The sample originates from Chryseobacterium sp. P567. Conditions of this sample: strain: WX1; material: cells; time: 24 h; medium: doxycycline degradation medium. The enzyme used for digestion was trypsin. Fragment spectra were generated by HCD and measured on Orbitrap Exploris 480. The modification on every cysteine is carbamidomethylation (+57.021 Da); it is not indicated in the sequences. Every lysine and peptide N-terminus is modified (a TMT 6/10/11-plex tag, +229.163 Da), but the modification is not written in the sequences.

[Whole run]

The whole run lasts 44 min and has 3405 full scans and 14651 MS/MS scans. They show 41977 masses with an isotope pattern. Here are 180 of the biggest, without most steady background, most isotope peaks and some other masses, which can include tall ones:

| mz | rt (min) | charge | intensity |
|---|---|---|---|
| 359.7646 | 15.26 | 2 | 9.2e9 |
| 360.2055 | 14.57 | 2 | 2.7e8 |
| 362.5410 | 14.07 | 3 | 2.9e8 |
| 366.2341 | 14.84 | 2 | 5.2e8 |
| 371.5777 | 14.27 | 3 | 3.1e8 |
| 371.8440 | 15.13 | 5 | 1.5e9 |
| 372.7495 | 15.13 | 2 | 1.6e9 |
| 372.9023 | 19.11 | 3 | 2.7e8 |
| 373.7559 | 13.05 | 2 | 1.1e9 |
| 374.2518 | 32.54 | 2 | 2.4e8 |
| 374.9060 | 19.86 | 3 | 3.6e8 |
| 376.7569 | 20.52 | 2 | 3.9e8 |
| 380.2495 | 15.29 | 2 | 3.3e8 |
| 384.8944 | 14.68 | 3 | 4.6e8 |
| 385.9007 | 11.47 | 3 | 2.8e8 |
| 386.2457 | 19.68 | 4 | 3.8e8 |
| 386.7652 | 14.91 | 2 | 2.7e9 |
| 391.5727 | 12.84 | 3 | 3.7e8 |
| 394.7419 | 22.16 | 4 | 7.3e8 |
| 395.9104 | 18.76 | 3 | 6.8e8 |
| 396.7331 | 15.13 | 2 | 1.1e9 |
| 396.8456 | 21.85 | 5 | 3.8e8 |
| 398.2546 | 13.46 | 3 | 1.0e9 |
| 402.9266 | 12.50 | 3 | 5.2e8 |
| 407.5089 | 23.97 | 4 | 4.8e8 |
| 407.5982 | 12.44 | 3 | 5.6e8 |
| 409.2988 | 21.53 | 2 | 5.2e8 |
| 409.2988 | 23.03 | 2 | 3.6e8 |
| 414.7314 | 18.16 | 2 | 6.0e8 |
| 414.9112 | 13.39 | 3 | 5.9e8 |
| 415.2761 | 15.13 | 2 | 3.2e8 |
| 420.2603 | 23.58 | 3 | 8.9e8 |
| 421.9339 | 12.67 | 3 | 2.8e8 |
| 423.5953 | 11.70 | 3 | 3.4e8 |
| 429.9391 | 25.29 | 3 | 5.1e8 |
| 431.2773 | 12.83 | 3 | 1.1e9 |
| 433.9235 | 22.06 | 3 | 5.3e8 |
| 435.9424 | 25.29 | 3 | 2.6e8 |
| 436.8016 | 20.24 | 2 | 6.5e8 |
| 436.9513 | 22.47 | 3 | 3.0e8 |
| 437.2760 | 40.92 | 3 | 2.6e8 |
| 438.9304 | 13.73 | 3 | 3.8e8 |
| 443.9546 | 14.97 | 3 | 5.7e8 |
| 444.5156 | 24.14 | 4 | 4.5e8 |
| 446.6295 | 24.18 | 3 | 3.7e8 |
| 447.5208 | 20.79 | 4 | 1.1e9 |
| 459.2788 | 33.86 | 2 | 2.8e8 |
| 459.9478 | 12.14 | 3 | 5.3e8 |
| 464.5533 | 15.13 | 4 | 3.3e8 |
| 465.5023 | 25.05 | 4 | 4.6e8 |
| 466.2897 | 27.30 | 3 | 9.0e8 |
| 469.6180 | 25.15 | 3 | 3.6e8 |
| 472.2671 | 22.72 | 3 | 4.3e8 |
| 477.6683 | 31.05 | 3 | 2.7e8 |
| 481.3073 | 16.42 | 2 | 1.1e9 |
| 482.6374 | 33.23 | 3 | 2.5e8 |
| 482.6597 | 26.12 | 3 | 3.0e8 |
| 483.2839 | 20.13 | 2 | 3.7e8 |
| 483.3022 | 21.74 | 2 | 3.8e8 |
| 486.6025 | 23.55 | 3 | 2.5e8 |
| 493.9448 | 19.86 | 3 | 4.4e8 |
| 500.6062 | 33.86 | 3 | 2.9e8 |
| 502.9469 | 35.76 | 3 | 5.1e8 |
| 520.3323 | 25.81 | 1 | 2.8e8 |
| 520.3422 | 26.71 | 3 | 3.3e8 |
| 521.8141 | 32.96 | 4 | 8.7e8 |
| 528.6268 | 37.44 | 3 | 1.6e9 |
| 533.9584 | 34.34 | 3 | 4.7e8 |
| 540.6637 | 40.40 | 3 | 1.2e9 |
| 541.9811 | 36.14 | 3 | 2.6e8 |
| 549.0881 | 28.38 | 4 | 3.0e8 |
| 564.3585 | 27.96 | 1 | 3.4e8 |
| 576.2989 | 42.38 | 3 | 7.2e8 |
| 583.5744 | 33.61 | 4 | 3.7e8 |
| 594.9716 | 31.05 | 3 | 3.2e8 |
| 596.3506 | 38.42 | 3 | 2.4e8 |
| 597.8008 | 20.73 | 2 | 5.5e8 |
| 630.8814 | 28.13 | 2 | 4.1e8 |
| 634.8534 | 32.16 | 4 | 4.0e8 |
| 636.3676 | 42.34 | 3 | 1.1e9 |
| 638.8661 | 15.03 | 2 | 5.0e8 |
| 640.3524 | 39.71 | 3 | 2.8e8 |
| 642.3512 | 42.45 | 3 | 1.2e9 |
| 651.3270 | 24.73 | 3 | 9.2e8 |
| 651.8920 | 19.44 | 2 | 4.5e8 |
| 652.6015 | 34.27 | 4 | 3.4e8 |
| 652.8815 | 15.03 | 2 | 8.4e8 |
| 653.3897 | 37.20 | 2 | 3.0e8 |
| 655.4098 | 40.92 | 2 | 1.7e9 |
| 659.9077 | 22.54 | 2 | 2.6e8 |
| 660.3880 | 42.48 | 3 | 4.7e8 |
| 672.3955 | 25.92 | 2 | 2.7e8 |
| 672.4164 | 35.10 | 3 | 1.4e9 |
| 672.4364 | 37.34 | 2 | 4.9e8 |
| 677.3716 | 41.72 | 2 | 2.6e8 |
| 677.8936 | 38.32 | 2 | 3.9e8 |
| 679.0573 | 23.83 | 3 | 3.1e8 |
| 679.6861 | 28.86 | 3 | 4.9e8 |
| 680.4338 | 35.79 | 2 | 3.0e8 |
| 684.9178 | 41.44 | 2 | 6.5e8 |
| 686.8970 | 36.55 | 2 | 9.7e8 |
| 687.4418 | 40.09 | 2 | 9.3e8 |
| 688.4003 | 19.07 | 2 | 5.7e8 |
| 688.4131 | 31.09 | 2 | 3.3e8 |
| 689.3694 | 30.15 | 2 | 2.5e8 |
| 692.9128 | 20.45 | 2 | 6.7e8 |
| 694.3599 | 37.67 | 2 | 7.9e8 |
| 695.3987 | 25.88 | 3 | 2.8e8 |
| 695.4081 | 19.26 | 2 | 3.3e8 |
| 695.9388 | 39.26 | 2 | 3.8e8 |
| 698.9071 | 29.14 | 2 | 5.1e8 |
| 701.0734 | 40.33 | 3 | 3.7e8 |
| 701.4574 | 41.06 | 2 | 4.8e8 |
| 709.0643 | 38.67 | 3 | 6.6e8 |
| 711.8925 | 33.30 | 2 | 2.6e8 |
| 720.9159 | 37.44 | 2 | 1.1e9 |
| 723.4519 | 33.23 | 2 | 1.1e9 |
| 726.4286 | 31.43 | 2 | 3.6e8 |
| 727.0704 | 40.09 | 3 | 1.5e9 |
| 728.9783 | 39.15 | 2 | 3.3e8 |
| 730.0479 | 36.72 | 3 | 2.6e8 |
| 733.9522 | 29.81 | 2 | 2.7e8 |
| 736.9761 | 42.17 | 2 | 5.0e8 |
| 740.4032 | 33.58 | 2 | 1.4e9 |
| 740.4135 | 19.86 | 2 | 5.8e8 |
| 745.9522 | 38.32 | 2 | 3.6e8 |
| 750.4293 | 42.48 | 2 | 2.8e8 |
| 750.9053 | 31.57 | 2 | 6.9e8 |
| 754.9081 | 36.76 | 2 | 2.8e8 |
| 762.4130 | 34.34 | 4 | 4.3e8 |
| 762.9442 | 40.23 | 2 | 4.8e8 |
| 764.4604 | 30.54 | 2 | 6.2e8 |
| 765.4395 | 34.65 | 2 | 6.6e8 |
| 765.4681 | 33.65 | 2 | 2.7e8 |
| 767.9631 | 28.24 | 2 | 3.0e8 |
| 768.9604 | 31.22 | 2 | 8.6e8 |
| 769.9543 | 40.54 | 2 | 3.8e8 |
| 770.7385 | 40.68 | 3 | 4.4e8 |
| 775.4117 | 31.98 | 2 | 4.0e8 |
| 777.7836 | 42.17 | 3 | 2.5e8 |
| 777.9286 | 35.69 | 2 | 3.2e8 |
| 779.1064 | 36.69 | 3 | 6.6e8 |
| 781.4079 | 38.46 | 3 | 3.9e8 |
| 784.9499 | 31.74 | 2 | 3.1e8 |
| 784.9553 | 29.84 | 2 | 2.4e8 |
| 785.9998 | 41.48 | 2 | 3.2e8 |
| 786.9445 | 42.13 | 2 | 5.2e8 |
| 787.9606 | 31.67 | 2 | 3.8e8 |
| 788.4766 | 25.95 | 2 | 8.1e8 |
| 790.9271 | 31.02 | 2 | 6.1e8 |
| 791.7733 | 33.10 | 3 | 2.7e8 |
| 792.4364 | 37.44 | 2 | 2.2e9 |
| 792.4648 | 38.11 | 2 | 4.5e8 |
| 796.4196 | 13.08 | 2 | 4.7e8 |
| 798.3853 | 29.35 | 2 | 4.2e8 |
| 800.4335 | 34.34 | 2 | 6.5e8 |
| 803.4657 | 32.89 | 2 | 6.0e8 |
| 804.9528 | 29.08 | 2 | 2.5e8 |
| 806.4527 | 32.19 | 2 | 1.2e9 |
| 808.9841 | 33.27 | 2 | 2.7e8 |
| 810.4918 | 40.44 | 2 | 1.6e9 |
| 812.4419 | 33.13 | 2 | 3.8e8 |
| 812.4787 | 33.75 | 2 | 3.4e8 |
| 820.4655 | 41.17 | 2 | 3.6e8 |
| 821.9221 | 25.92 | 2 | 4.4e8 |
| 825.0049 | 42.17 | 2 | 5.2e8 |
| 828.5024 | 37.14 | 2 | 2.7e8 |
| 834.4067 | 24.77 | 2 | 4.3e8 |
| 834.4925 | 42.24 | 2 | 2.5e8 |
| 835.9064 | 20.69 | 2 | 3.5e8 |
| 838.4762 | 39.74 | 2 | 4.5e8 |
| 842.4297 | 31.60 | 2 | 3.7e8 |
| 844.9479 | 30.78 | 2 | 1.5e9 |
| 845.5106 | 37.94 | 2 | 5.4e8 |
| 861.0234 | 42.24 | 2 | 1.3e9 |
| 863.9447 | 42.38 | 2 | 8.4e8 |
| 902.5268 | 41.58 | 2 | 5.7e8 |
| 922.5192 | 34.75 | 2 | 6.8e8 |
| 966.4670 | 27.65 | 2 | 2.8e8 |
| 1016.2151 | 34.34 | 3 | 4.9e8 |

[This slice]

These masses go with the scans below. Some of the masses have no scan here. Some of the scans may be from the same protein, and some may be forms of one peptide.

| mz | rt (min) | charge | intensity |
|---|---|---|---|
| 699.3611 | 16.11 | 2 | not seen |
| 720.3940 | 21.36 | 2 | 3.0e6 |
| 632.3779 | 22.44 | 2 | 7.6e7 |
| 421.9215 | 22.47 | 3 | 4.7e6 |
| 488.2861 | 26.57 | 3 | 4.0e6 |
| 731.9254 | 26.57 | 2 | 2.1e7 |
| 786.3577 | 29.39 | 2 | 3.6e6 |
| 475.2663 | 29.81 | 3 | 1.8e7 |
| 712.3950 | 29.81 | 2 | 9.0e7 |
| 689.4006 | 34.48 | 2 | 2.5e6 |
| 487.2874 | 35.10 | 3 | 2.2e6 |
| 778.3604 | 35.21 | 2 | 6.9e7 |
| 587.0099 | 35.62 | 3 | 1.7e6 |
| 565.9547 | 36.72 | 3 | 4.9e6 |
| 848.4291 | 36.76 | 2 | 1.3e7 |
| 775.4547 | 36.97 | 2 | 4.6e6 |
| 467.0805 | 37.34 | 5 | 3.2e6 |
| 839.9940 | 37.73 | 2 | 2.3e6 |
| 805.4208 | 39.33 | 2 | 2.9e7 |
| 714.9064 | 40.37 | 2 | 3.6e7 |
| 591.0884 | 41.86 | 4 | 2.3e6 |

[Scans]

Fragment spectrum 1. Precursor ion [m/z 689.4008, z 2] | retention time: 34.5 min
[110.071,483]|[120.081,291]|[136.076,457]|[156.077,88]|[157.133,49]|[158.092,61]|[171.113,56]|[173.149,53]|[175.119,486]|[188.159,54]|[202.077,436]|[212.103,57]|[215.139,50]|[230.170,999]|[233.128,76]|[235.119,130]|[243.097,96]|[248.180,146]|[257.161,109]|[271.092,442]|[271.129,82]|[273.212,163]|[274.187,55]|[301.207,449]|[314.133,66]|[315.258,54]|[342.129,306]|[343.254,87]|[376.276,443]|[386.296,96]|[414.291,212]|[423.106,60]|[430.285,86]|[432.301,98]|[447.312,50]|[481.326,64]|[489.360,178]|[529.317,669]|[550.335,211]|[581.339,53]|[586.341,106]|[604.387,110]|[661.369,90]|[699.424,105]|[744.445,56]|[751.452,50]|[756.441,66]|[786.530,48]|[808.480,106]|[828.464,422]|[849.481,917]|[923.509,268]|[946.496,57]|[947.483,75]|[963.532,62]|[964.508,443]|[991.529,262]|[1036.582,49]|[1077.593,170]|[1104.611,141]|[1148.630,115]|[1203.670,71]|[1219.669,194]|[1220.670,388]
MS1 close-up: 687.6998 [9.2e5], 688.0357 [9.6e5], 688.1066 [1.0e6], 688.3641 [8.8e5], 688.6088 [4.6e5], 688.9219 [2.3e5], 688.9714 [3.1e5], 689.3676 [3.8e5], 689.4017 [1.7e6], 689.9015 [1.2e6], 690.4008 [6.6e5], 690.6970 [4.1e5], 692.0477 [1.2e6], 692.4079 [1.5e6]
Plausible peptides:
* AIDGIEYIVR: confident
Protein: Type VI secretion system baseplate subunit TssF (EU348_02690, A0A411DIB3, Chryseobacterium indologenes)
Identified fragments: 136.076 -> imm(Y); 158.092 -> y1-17; 171.113 -> GI internal; 175.119 -> y1; 230.170 -> cleaved tag; 257.161 -> y2-17; 273.212 -> a1; 274.187 -> y2; 301.207 -> b1; 386.296 -> a2; 414.291 -> b2; 529.317 -> b3; 550.335 -> y4; 586.341 -> b4; 661.369 -> y5-18; 699.424 -> b5; 828.464 -> b6; 849.481 -> y7; 946.496 -> y8-18; 947.483 -> y8-17; 963.532 -> a7; 964.508 -> y8; 991.529 -> b7; 1077.593 -> y9; 1104.611 -> b8; 1203.670 -> b9

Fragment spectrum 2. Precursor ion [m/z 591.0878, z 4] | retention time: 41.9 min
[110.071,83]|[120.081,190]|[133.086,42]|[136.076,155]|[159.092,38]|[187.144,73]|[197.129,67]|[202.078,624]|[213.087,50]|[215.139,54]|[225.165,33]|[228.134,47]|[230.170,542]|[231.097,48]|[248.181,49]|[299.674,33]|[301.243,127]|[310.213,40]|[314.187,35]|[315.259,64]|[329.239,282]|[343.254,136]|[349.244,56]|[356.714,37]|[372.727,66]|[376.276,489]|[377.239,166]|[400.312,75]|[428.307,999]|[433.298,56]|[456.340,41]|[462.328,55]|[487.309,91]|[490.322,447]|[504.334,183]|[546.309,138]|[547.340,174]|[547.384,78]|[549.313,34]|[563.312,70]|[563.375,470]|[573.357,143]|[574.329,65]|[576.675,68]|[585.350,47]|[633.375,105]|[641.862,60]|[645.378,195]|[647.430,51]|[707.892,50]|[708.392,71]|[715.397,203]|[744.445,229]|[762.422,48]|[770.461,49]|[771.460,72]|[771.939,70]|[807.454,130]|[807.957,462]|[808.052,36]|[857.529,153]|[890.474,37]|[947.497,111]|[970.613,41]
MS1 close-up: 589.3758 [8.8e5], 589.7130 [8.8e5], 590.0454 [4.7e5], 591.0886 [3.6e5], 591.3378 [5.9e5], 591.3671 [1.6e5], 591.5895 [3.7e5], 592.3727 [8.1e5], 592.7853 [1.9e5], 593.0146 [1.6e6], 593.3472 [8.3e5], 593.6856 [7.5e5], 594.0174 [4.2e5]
Plausible peptides:
* SQTVVLLTETLGGAEEQK: confident
Protein: Type VI secretion system baseplate subunit TssF (EU348_02690, A0A411DIB3, Chryseobacterium indologenes)
Identified fragments: 228.134 -> LGG internal; 230.170 -> cleaved tag; 376.276 -> y1; 487.309 -> y2-17; 504.334 -> y2; 546.309 -> b3; 633.375 -> y3; 645.378 -> b4; 744.445 -> b5; 762.422 -> y4; 857.529 -> b6; 890.474 -> y6; 947.497 -> y7; 970.613 -> b7

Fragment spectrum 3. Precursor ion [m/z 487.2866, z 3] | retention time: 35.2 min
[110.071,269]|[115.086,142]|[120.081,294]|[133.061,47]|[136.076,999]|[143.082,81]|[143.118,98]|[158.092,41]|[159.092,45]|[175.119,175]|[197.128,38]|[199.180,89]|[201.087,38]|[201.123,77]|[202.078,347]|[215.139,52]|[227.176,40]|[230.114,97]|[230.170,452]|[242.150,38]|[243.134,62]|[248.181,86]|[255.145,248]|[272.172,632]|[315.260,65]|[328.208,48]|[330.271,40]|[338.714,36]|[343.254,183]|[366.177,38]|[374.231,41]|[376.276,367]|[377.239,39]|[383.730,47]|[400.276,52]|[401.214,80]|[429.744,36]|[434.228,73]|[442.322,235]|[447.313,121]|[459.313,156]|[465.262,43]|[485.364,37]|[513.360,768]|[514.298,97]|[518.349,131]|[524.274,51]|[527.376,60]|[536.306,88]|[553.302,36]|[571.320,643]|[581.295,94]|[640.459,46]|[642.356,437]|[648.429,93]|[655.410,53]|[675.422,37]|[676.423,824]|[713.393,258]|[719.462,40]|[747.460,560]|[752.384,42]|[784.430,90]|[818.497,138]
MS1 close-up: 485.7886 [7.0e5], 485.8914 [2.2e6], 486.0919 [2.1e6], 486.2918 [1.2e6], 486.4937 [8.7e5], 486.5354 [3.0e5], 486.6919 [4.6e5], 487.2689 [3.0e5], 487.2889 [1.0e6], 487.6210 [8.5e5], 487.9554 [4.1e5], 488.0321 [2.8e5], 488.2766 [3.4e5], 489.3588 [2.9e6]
Plausible peptides:
* LVAYAAAGLEPR: confident
Protein: acetyl-CoA C-acyltransferase (AOB46_11045, A0A0N0ZWS6, Chryseobacterium indologenes)
Identified fragments: 115.086 -> AA-28 internal; 136.076 -> imm(Y); 143.082 -> AA internal; 158.092 -> y1-17; 175.119 -> y1; 215.139 -> LE-28 internal; 230.170 -> cleaved tag; 242.150 -> AGL internal; 243.134 -> LE internal; 255.145 -> y2-17; 272.172 -> y2; 315.260 -> a1; 343.254 -> b1; 401.214 -> y3; 442.322 -> b2; 485.364 -> a3; 513.360 -> b3; 514.298 -> y4; 571.320 -> y5; 642.356 -> y6; 648.429 -> a4; 676.423 -> b4; 713.393 -> y7; 719.462 -> a5; 747.460 -> b5; 784.430 -> y8; 818.497 -> b6

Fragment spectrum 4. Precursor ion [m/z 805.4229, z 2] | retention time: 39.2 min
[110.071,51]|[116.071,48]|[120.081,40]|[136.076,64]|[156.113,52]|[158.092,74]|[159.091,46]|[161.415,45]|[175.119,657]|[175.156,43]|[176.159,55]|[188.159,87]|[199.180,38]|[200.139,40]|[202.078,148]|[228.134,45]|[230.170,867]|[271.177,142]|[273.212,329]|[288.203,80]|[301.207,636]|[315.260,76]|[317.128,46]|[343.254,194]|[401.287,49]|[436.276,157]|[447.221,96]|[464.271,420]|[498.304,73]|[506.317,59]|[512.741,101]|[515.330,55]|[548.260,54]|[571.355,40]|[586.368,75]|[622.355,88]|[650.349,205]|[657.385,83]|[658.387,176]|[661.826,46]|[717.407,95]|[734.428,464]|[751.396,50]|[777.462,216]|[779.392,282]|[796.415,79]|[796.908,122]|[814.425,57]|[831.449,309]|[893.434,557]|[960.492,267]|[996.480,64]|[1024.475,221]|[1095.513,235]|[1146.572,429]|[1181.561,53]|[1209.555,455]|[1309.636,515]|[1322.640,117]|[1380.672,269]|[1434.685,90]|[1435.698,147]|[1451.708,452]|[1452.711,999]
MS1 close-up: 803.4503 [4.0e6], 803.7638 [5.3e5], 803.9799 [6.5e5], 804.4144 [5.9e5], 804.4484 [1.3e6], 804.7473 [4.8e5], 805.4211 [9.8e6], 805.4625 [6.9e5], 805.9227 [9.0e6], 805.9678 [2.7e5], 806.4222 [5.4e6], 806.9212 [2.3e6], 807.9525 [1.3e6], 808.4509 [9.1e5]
Plausible peptides:
* AYWENMANIIR: likely
* AYWENMANILR: unlikely
I/L variants: identical fragment masses.
Protein: Type VI secretion system baseplate subunit TssF (EU348_02690, A0A411DIB3, Chryseobacterium indologenes)
Identified fragments for the leading candidate: 136.076 -> imm(Y); 158.092 -> y1-17; 159.091 -> imm(W); 175.119 -> y1; 200.139 -> NI-28 internal; 228.134 -> NI internal; 230.170 -> cleaved tag; 271.177 -> y2-17; 273.212 -> a1; 288.203 -> y2; 301.207 -> b1; 317.128 -> NMA internal; 401.287 -> y3; 436.276 -> a2; 464.271 -> b2; 498.304 -> y4-17; 515.330 -> y4; 586.368 -> y5; 622.355 -> a3; 650.349 -> b3; 717.407 -> y6; 751.396 -> a4; 779.392 -> b4; 796.415 -> parent-18^2; 796.908 -> parent-17^2; 814.425 -> y7-17; 831.449 -> y7; 893.434 -> b5; 960.492 -> y8; 996.480 -> a6; 1024.475 -> b6; 1095.513 -> b7; 1146.572 -> y9; 1181.561 -> a8; 1209.555 -> b8; 1309.636 -> y10; 1322.640 -> b9

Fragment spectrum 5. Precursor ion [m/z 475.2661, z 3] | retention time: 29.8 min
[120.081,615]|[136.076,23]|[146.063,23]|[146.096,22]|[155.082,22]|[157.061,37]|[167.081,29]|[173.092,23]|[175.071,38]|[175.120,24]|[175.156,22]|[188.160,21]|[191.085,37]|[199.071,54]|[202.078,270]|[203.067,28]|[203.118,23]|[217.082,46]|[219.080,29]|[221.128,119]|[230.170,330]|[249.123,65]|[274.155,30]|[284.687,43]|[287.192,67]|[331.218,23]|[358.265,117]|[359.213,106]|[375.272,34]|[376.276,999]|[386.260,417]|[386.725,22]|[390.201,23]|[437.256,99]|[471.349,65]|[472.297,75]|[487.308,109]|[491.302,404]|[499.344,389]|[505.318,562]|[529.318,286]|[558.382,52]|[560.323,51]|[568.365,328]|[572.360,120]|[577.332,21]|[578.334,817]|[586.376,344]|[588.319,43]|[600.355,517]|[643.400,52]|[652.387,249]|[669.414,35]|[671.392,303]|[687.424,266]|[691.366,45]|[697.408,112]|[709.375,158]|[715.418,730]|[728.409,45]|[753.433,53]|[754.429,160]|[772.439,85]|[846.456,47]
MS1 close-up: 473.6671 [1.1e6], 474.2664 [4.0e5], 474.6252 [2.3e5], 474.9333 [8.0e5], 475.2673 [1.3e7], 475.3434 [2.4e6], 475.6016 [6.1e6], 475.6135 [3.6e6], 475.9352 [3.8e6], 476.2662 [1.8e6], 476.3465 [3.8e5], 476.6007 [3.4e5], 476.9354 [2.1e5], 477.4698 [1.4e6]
Plausible peptides:
* GVLSEMSDK: confident
Protein: Type VI secretion system baseplate subunit TssF (EU348_02690, A0A411DIB3, Chryseobacterium indologenes)
Identified fragments: 175.071 -> SD-28 internal; 191.085 -> MS-28 internal; 199.071 -> SE-18 internal; 203.067 -> SD internal; 217.082 -> SE internal; 219.080 -> MS internal; 230.170 -> cleaved tag; 287.192 -> b1; 358.265 -> a2; 376.276 -> y1; 386.260 -> b2; 471.349 -> a3; 491.302 -> y2; 499.344 -> b3; 558.382 -> a4; 560.323 -> y3-18; 568.365 -> b4-18; 578.334 -> y3; 586.376 -> b4; 687.424 -> a5; 691.366 -> y4-18; 697.408 -> b5-18; 709.375 -> y4; 715.418 -> b5; 846.456 -> b6

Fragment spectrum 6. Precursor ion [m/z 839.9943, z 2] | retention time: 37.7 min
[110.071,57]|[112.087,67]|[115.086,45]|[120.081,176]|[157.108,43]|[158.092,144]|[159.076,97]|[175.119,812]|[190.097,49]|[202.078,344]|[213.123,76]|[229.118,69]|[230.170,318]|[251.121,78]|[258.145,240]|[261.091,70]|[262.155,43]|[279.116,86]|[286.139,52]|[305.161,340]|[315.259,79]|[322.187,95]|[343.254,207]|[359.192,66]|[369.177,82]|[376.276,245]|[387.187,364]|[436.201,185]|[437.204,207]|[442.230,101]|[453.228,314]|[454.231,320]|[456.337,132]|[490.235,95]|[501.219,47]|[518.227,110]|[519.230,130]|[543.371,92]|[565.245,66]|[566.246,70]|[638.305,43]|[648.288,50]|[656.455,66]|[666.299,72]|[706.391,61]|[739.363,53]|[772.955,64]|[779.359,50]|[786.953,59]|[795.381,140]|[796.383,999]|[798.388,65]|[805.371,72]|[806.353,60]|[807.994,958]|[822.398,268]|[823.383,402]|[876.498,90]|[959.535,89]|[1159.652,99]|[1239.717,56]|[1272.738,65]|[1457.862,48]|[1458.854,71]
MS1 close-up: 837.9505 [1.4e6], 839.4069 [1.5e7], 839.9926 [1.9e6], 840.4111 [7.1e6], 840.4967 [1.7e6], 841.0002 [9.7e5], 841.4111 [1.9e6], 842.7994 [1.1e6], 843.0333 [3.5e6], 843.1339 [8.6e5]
Plausible peptides:
* LISLM[Oxidation]GLNTDK: probable
Protein: acetyl-CoA C-acyltransferase (AOB46_11045, A0A0N0ZWS6, Chryseobacterium indologenes)
Identified fragments: 230.170 -> cleaved tag; 315.259 -> a1; 343.254 -> b1; 376.276 -> y1; 456.337 -> b2; 543.371 -> b3; 656.455 -> b4; 706.391 -> y4; 807.994 -> parent-64^2; 876.498 -> y6; 959.535 -> y7-64; 1159.652 -> y9-64; 1239.717 -> b10-64; 1272.738 -> y10-64

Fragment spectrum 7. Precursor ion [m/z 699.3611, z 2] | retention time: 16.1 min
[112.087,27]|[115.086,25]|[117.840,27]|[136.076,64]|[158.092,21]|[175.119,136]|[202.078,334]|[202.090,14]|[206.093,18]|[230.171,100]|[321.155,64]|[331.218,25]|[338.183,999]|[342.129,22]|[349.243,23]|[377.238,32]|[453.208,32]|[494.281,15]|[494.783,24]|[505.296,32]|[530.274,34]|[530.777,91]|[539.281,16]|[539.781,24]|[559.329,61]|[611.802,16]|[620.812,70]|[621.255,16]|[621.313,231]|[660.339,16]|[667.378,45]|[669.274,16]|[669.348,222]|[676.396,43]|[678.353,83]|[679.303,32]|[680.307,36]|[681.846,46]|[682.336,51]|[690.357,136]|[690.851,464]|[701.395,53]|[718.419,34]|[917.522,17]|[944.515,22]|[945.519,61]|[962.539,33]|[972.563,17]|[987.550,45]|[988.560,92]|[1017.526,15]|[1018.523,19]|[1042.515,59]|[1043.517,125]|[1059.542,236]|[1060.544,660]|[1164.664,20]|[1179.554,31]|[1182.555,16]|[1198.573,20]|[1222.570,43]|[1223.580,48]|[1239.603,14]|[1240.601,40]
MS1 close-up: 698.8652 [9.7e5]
Plausible peptides:
* FQGRPEDYR at M+1: confident
Protein: Type VI secretion system baseplate subunit TssF (EU348_02690, A0A411DIB3, Chryseobacterium indologenes)
Identified fragments: 112.087 -> imm(R-17); 136.076 -> imm(Y); 158.092 -> y1-17; 175.119 -> y1; 230.171 -> cleaved tag; 321.155 -> y2-17; 338.183 -> y2; 342.129 -> PED internal; 349.243 -> a1; 377.238 -> b1; 453.208 -> y3; 505.296 -> b2; 530.274 -> b7^2; 530.777 -> b7^2 isotope; 611.802 -> b8^2; 679.303 -> y5; 680.307 -> y5 isotope; 701.395 -> b4-17; 718.419 -> b4; 944.515 -> b6; 945.519 -> b6 isotope; 1042.515 -> b7-17; 1043.517 -> b7-17 isotope; 1059.542 -> b7; 1060.544 -> b7 isotope

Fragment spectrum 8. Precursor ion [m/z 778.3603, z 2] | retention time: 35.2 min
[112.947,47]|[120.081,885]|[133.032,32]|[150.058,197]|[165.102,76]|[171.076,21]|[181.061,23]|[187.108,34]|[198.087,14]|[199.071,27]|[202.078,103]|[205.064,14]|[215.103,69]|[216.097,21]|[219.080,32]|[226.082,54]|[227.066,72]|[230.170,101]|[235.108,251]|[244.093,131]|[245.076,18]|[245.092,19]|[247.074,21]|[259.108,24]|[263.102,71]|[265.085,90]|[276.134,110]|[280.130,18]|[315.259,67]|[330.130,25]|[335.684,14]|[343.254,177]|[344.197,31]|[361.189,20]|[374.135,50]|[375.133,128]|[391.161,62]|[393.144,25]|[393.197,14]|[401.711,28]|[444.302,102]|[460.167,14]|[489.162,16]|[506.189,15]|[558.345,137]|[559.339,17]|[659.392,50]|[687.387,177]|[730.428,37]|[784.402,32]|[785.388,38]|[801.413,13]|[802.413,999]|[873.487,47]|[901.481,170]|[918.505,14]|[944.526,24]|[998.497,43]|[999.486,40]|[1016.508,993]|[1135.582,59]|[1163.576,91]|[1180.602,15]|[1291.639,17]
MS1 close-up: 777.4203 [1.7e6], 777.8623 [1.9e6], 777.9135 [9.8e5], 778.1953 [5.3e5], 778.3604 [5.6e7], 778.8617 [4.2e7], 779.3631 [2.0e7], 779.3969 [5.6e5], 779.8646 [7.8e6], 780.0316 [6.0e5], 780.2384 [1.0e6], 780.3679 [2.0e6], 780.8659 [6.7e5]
Plausible peptides:
* ITNEDVDFQDM: confident
Protein: Type VI secretion system baseplate subunit TssF (EU348_02690, A0A411DIB3, Chryseobacterium indologenes)
Identified fragments: 120.081 -> imm(F); 150.058 -> y1; 187.108 -> DV-28 internal; 198.087 -> TN-18 internal; 215.103 -> DV internal; 216.097 -> TN internal; 226.082 -> NE-18 internal; 227.066 -> ED-18 internal; 230.170 -> cleaved tag; 235.108 -> DF-28 internal; 244.093 -> NE internal; 245.076 -> ED internal; 247.074 -> y2-18; 263.102 -> DF internal; 265.085 -> y2; 276.134 -> FQ internal; 315.259 -> a1; 330.130 -> DVD internal; 343.254 -> b1; 375.133 -> y3-18; 391.161 -> DFQ internal; 393.144 -> y3; 444.302 -> b2; 460.167 -> TNED internal; 506.189 -> DFQD internal; 558.345 -> b3; 659.392 -> a4; 687.387 -> b4; 784.402 -> b5-18; 785.388 -> b5-17; 802.413 -> b5; 873.487 -> a6; 901.481 -> b6; 998.497 -> b7-18; 999.486 -> b7-17; 1016.508 -> b7; 1135.582 -> a8; 1163.576 -> b8; 1291.639 -> b9

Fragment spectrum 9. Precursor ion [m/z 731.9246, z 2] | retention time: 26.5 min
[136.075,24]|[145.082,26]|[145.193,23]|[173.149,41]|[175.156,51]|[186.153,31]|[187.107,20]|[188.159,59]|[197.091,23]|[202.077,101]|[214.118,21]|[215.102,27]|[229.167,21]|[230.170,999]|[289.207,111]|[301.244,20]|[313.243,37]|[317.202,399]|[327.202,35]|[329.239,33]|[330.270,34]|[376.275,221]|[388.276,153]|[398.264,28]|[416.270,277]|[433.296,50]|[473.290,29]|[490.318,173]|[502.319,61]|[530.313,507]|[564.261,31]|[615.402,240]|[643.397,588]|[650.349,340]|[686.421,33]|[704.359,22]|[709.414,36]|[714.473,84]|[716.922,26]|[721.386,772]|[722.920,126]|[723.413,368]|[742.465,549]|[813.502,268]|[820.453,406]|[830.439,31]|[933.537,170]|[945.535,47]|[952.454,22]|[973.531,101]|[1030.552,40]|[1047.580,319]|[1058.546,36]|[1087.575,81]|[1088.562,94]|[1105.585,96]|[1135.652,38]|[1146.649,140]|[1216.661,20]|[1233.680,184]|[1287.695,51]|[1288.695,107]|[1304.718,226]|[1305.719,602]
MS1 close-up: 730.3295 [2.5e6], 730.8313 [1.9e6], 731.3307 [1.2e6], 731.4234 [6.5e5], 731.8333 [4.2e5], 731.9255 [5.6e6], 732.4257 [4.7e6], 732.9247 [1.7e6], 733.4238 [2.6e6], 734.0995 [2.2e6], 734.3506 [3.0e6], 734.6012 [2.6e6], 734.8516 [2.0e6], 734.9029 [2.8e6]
Plausible peptides:
* SVNIVACNK: confident
Protein: a variant or close relative of Bifunctional aspartate kinase/homoserine dehydrogenase I (EG352_11435, A0AAD0YWK1, Chryseobacterium indologenes)
Identified fragments: 214.118 -> VN internal; 230.170 -> cleaved tag; 289.207 -> a1; 317.202 -> b1; 327.202 -> VNI internal; 376.275 -> y1; 388.276 -> a2; 398.264 -> b2-18; 416.270 -> b2; 473.290 -> y2-17; 490.318 -> y2; 502.319 -> a3; 530.313 -> b3; 615.402 -> a4; 643.397 -> b4; 650.349 -> y3; 704.359 -> y4-17; 714.473 -> a5; 721.386 -> y4; 722.920 -> parent-18^2; 723.413 -> parent-17^2; 742.465 -> b5; 813.502 -> b6; 820.453 -> y5; 933.537 -> y6; 945.535 -> a7; 973.531 -> b7; 1030.552 -> y7-17; 1047.580 -> y7; 1087.575 -> b8; 1146.649 -> y8

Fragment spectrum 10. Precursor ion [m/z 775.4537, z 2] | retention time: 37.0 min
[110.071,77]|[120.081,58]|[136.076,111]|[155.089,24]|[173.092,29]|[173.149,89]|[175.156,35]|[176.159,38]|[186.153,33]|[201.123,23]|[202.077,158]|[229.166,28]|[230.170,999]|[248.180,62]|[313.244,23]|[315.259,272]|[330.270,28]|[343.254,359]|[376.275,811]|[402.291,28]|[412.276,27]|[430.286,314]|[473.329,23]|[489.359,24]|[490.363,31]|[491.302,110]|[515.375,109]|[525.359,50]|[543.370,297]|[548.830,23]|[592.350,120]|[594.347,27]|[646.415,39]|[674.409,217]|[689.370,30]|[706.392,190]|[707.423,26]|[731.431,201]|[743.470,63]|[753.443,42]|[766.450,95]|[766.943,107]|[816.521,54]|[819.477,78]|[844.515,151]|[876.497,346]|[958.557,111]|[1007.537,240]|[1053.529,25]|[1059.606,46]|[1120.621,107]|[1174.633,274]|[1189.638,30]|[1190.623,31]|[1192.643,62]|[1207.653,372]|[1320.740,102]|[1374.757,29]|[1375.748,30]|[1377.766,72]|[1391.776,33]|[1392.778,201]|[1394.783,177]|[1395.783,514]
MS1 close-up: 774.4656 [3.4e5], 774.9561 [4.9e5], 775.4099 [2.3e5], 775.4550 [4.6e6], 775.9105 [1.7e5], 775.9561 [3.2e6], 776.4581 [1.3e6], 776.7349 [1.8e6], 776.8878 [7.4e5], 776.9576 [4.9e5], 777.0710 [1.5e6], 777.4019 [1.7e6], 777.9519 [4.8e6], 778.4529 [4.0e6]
Compared with scan 6, this peptide measures about 129.08 Da lighter. The peaks in common include scan 6's b1, y1, y4 and y6.
Plausible peptides:
* ISLMGLNTDK: confident
Protein: acetyl-CoA C-acyltransferase (AOB46_11045, A0A0N0ZWS6, Chryseobacterium indologenes)
Identified fragments: 201.123 -> SL internal; 230.170 -> cleaved tag; 315.259 -> a1; 343.254 -> b1; 376.275 -> y1; 402.291 -> a2; 412.276 -> b2-18; 430.286 -> b2; 491.302 -> y2; 515.375 -> a3; 525.359 -> b3-18; 543.370 -> b3; 592.350 -> y3; 646.415 -> a4; 674.409 -> b4; 689.370 -> y4-17; 706.392 -> y4; 731.431 -> b5; 766.450 -> parent-18^2; 766.943 -> parent-17^2; 816.521 -> a6; 819.477 -> y5; 844.515 -> b6; 876.497 -> y6; 958.557 -> b7; 1007.537 -> y7; 1059.606 -> b8; 1120.621 -> y8; 1174.633 -> b9; 1189.638 -> y9-18; 1190.623 -> y9-17; 1207.653 -> y9

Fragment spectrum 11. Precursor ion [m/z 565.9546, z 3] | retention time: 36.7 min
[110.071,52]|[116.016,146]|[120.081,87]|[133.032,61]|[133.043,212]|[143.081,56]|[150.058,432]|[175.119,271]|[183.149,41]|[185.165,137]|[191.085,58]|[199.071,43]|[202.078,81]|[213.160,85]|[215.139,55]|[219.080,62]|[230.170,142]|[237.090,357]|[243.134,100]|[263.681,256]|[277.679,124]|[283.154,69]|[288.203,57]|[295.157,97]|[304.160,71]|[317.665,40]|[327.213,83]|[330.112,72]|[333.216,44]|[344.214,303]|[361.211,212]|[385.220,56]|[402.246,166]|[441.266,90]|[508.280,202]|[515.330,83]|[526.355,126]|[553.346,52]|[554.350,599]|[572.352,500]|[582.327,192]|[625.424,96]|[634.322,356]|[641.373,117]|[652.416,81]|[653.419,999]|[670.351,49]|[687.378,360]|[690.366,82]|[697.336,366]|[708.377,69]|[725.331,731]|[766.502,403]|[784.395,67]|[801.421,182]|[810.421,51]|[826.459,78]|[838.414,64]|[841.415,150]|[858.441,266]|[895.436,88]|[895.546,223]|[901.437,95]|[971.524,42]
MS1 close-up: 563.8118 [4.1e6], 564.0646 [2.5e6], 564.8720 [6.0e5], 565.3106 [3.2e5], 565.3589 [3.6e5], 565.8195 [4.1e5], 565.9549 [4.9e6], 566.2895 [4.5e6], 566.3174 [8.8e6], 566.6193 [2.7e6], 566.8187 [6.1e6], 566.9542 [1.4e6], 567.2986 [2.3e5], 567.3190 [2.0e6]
Plausible peptides:
* MFGCLGNN[Deamidated]GINIR: confident
Protein: Bifunctional aspartate kinase/homoserine dehydrogenase I (EG352_11435, A0AAD0YWK1, Chryseobacterium indologenes)
Identified fragments: 120.081 -> imm(F); 133.043 -> imm(C(cam)); 175.119 -> y1; 230.170 -> cleaved tag; 288.203 -> y2; 333.216 -> a1; 361.211 -> b1; 385.220 -> y3-17; 402.246 -> y3; 508.280 -> b2; 515.330 -> y4; 572.352 -> y5; 670.351 -> y6-17; 687.378 -> y6; 697.336 -> a4; 725.331 -> b4; 784.395 -> y7-17; 801.421 -> y7; 810.421 -> a5; 838.414 -> b5; 841.415 -> y8-17; 858.441 -> y8; 895.436 -> b6; 971.524 -> y9

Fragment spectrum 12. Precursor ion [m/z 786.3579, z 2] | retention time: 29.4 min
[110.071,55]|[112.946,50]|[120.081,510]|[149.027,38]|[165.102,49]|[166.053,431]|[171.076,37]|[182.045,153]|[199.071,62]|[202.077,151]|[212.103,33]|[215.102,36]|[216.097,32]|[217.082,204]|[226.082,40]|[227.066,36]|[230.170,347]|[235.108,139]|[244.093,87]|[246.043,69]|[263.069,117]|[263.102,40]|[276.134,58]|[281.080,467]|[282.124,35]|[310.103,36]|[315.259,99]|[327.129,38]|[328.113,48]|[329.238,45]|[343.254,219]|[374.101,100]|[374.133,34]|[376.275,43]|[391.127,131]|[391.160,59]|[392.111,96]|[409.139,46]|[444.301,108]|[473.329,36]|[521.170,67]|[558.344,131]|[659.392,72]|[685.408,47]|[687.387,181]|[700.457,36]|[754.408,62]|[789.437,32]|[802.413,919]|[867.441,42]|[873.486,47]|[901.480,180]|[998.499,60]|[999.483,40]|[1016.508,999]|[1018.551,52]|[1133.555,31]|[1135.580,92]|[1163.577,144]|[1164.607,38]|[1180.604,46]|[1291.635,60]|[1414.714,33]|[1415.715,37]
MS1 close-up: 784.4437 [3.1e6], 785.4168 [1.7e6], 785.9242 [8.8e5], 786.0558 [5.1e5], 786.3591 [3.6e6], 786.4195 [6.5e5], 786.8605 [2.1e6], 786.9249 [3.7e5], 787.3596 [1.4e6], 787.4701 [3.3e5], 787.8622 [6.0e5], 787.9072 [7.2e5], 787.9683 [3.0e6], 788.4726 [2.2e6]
Compared with scan 8, the neutral mass is about 16.00 Da heavier. The peaks in common include scan 8's b2, b3, b4, b5, b6, b7, b8 and b9. Moved by the same mass: scan 8's y1 to 166.053, y2 to 281.080, y3 to 409.139.
Plausible peptides:
* ITNEDVDFQDM[Oxidation]: confident
Protein: Type VI secretion system baseplate subunit TssF (EU348_02690, A0A411DIB3, Chryseobacterium indologenes)
Identified fragments: 120.081 -> imm(F); 166.053 -> y1; 215.102 -> DV internal; 216.097 -> TN internal; 217.082 -> y2-64; 226.082 -> NE-18 internal; 230.170 -> cleaved tag; 235.108 -> DF-28 internal; 244.093 -> NE internal; 263.069 -> y2-18; 263.102 -> DF internal; 276.134 -> FQ internal; 281.080 -> y2; 315.259 -> a1; 343.254 -> b1; 391.127 -> y3-18; 391.160 -> DFQ internal; 392.111 -> y3-17; 409.139 -> y3; 444.301 -> b2; 558.344 -> b3; 659.392 -> a4; 687.387 -> b4; 802.413 -> b5; 873.486 -> a6; 901.480 -> b6; 998.499 -> b7-18; 999.483 -> b7-17; 1016.508 -> b7; 1135.580 -> a8; 1163.577 -> b8; 1291.635 -> b9

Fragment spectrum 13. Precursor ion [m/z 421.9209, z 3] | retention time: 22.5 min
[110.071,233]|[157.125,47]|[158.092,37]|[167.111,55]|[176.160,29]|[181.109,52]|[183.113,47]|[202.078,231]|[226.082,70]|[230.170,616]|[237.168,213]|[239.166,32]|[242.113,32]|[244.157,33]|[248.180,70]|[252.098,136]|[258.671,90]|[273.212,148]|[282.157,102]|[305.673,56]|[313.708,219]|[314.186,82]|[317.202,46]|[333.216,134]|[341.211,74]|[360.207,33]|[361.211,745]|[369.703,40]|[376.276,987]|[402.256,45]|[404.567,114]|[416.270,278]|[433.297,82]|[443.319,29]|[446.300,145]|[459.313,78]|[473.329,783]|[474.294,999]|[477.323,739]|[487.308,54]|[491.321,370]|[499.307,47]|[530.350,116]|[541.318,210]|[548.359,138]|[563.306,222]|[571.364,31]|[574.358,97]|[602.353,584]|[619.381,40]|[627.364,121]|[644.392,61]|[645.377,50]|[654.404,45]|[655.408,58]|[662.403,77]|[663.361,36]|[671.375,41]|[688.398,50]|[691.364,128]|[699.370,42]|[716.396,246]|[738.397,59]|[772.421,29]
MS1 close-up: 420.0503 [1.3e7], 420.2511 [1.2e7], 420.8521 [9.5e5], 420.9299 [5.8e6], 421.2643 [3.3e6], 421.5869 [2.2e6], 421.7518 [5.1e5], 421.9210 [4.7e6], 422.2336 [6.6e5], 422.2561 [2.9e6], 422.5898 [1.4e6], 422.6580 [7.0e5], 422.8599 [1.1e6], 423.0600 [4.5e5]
Plausible peptides:
* MLQNATK: confident
Protein: Type VI secretion system baseplate subunit TssF (EU348_02690, A0A411DIB3, Chryseobacterium indologenes)
Identified fragments: 230.170 -> cleaved tag; 239.166 -> y2^2; 333.216 -> a1; 361.211 -> b1; 376.276 -> y1; 446.300 -> a2; 459.313 -> y2-18; 474.294 -> b2; 477.323 -> y2; 530.350 -> y3-18; 548.359 -> y3; 574.358 -> a3; 602.353 -> b3; 644.392 -> y4-18; 645.377 -> y4-17; 662.403 -> y4; 688.398 -> a4; 699.370 -> b4-17; 716.396 -> b4

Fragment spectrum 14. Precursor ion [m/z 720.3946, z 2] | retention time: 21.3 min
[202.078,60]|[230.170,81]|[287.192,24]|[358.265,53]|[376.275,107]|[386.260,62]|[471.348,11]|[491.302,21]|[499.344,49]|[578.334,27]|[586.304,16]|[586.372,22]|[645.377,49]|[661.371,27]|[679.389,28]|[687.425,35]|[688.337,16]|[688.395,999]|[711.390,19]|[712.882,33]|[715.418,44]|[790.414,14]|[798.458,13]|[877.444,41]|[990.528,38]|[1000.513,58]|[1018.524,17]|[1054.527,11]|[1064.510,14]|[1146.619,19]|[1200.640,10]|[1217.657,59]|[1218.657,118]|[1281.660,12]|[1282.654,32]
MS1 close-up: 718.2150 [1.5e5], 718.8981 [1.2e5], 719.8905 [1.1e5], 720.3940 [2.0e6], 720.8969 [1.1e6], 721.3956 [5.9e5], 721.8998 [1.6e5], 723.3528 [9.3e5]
Against scan 5, this peptide measures about 16.00 Da heavier. The peaks in common include that scan's b1, b2, b3, b4, b5, y1, y2 and y3.
Plausible peptides:
* GVLSEM[Oxidation]SDK: confident
Protein: Type VI secretion system baseplate subunit TssF (EU348_02690, A0A411DIB3, Chryseobacterium indologenes)
Identified fragments: 230.170 -> cleaved tag; 287.192 -> b1; 358.265 -> a2; 376.275 -> y1; 386.260 -> b2; 471.348 -> a3; 491.302 -> y2; 499.344 -> b3; 578.334 -> y3; 586.372 -> b4; 661.371 -> y4-64; 687.425 -> a5; 688.395 -> parent-64^2; 711.390 -> parent-18^2; 715.418 -> b5; 790.414 -> y5-64; 798.458 -> b6-64; 877.444 -> y6-64; 990.528 -> y7-64; 1000.513 -> b8-64; 1054.527 -> y7; 1064.510 -> b8

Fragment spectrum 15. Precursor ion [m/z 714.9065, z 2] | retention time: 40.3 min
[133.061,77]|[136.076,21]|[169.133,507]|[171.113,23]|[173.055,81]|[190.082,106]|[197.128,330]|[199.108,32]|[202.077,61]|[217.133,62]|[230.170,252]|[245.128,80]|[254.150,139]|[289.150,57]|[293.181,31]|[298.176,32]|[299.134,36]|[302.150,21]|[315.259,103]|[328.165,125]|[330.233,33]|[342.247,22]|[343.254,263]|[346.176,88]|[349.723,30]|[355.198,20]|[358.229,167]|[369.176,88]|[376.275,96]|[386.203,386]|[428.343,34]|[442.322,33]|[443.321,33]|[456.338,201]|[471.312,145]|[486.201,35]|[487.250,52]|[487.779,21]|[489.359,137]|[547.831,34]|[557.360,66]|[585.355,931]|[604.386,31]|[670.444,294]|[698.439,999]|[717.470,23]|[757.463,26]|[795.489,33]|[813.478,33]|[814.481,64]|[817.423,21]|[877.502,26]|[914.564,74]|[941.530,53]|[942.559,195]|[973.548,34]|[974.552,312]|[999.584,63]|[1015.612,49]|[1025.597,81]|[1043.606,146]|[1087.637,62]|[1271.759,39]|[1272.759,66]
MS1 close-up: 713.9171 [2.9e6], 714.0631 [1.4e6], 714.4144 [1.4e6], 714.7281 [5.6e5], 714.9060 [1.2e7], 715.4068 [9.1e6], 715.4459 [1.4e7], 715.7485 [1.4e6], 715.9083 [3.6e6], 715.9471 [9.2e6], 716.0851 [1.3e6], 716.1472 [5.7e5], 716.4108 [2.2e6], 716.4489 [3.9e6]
Plausible peptides:
* QLNIPFTPVGN: confident
Protein: Type VI secretion system baseplate subunit TssF (EU348_02690, A0A411DIB3, Chryseobacterium indologenes)
Identified fragments: 133.061 -> y1; 169.133 -> PV-28 internal; 171.113 -> TP-28 internal; 173.055 -> y2-17; 190.082 -> y2; 197.128 -> PV internal; 199.108 -> TP internal; 217.133 -> PF-28 internal; 230.170 -> cleaved tag; 245.128 -> PF internal; 254.150 -> PVG internal; 289.150 -> y3; 298.176 -> TPV internal; 328.165 -> PFT-18 internal; 330.233 -> a1; 346.176 -> PFT internal; 355.198 -> TPVG internal; 358.229 -> b1; 369.176 -> y4-17; 386.203 -> y4; 443.321 -> a2; 471.312 -> b2; 487.250 -> y5; 557.360 -> a3; 585.355 -> b3; 670.444 -> a4; 698.439 -> b4; 795.489 -> b5; 914.564 -> a6; 942.559 -> b6; 1015.612 -> a7; 1025.597 -> b7-18; 1043.606 -> b7

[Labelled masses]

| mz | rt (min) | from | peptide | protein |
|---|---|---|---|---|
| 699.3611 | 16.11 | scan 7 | FQGRPEDYR at M+1 | Type VI secretion system baseplate subunit TssF (A0A411DIB3) |
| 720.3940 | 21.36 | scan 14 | GVLSEM[Oxidation]SDK | Type VI secretion system baseplate subunit TssF (A0A411DIB3) |
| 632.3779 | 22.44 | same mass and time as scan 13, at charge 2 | MLQNATK | Type VI secretion system baseplate subunit TssF (A0A411DIB3) |
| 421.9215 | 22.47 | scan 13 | MLQNATK | Type VI secretion system baseplate subunit TssF (A0A411DIB3) |
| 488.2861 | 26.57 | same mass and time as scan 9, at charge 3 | SVNIVACNK | a variant or close relative of Bifunctional aspartate kinase/homoserine dehydrogenase I (A0AAD0YWK1) |
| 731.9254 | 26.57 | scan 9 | SVNIVACNK | a variant or close relative of Bifunctional aspartate kinase/homoserine dehydrogenase I (A0AAD0YWK1) |
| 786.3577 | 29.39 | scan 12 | ITNEDVDFQDM[Oxidation] | Type VI secretion system baseplate subunit TssF (A0A411DIB3) |
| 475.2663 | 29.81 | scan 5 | GVLSEMSDK | Type VI secretion system baseplate subunit TssF (A0A411DIB3) |
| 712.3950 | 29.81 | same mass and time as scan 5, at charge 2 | GVLSEMSDK | Type VI secretion system baseplate subunit TssF (A0A411DIB3) |
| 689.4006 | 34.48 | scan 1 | AIDGIEYIVR | Type VI secretion system baseplate subunit TssF (A0A411DIB3) |
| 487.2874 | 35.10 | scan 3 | LVAYAAAGLEPR | acetyl-CoA C-acyltransferase (A0A0N0ZWS6) |
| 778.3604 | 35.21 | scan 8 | ITNEDVDFQDM | Type VI secretion system baseplate subunit TssF (A0A411DIB3) |
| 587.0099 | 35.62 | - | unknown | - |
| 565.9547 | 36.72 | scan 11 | MFGCLGNN[Deamidated]GINIR | Bifunctional aspartate kinase/homoserine dehydrogenase I (A0AAD0YWK1) |
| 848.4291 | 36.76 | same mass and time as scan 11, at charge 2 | MFGCLGNN[Deamidated]GINIR | Bifunctional aspartate kinase/homoserine dehydrogenase I (A0AAD0YWK1) |
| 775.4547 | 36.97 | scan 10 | ISLMGLNTDK | acetyl-CoA C-acyltransferase (A0A0N0ZWS6) |
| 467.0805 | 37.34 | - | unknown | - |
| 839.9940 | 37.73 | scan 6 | LISLM[Oxidation]GLNTDK | acetyl-CoA C-acyltransferase (A0A0N0ZWS6) |
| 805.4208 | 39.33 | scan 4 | AYWENMANIIR (I or L uncertain) | Type VI secretion system baseplate subunit TssF (A0A411DIB3) |
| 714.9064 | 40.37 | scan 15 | QLNIPFTPVGN | Type VI secretion system baseplate subunit TssF (A0A411DIB3) |
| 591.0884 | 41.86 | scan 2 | SQTVVLLTETLGGAEEQK | Type VI secretion system baseplate subunit TssF (A0A411DIB3) |

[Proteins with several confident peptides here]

- Scans 1, 2, 4, 5, 7, 8, 12, 13, 14 and 15: 8 peptides of Type VI secretion system baseplate subunit TssF (EU348_02690, A0A411DIB3, Chryseobacterium indologenes). These scans cover residues 17-23, 119-129, 161-169, 431-439, 499-516, 590-600 and 607-627 of its 627 residues.
- Scans 3, 6 and 10: 3 peptides of acetyl-CoA C-acyltransferase (AOB46_11045, A0A0N0ZWS6, Chryseobacterium indologenes). These scans cover residues 71-81 and 275-286 of its 392 residues.
- Scans 9 and 11: 2 peptides of Bifunctional aspartate kinase/homoserine dehydrogenase I (EG352_11435, A0AAD0YWK1, Chryseobacterium indologenes) or of its close relatives.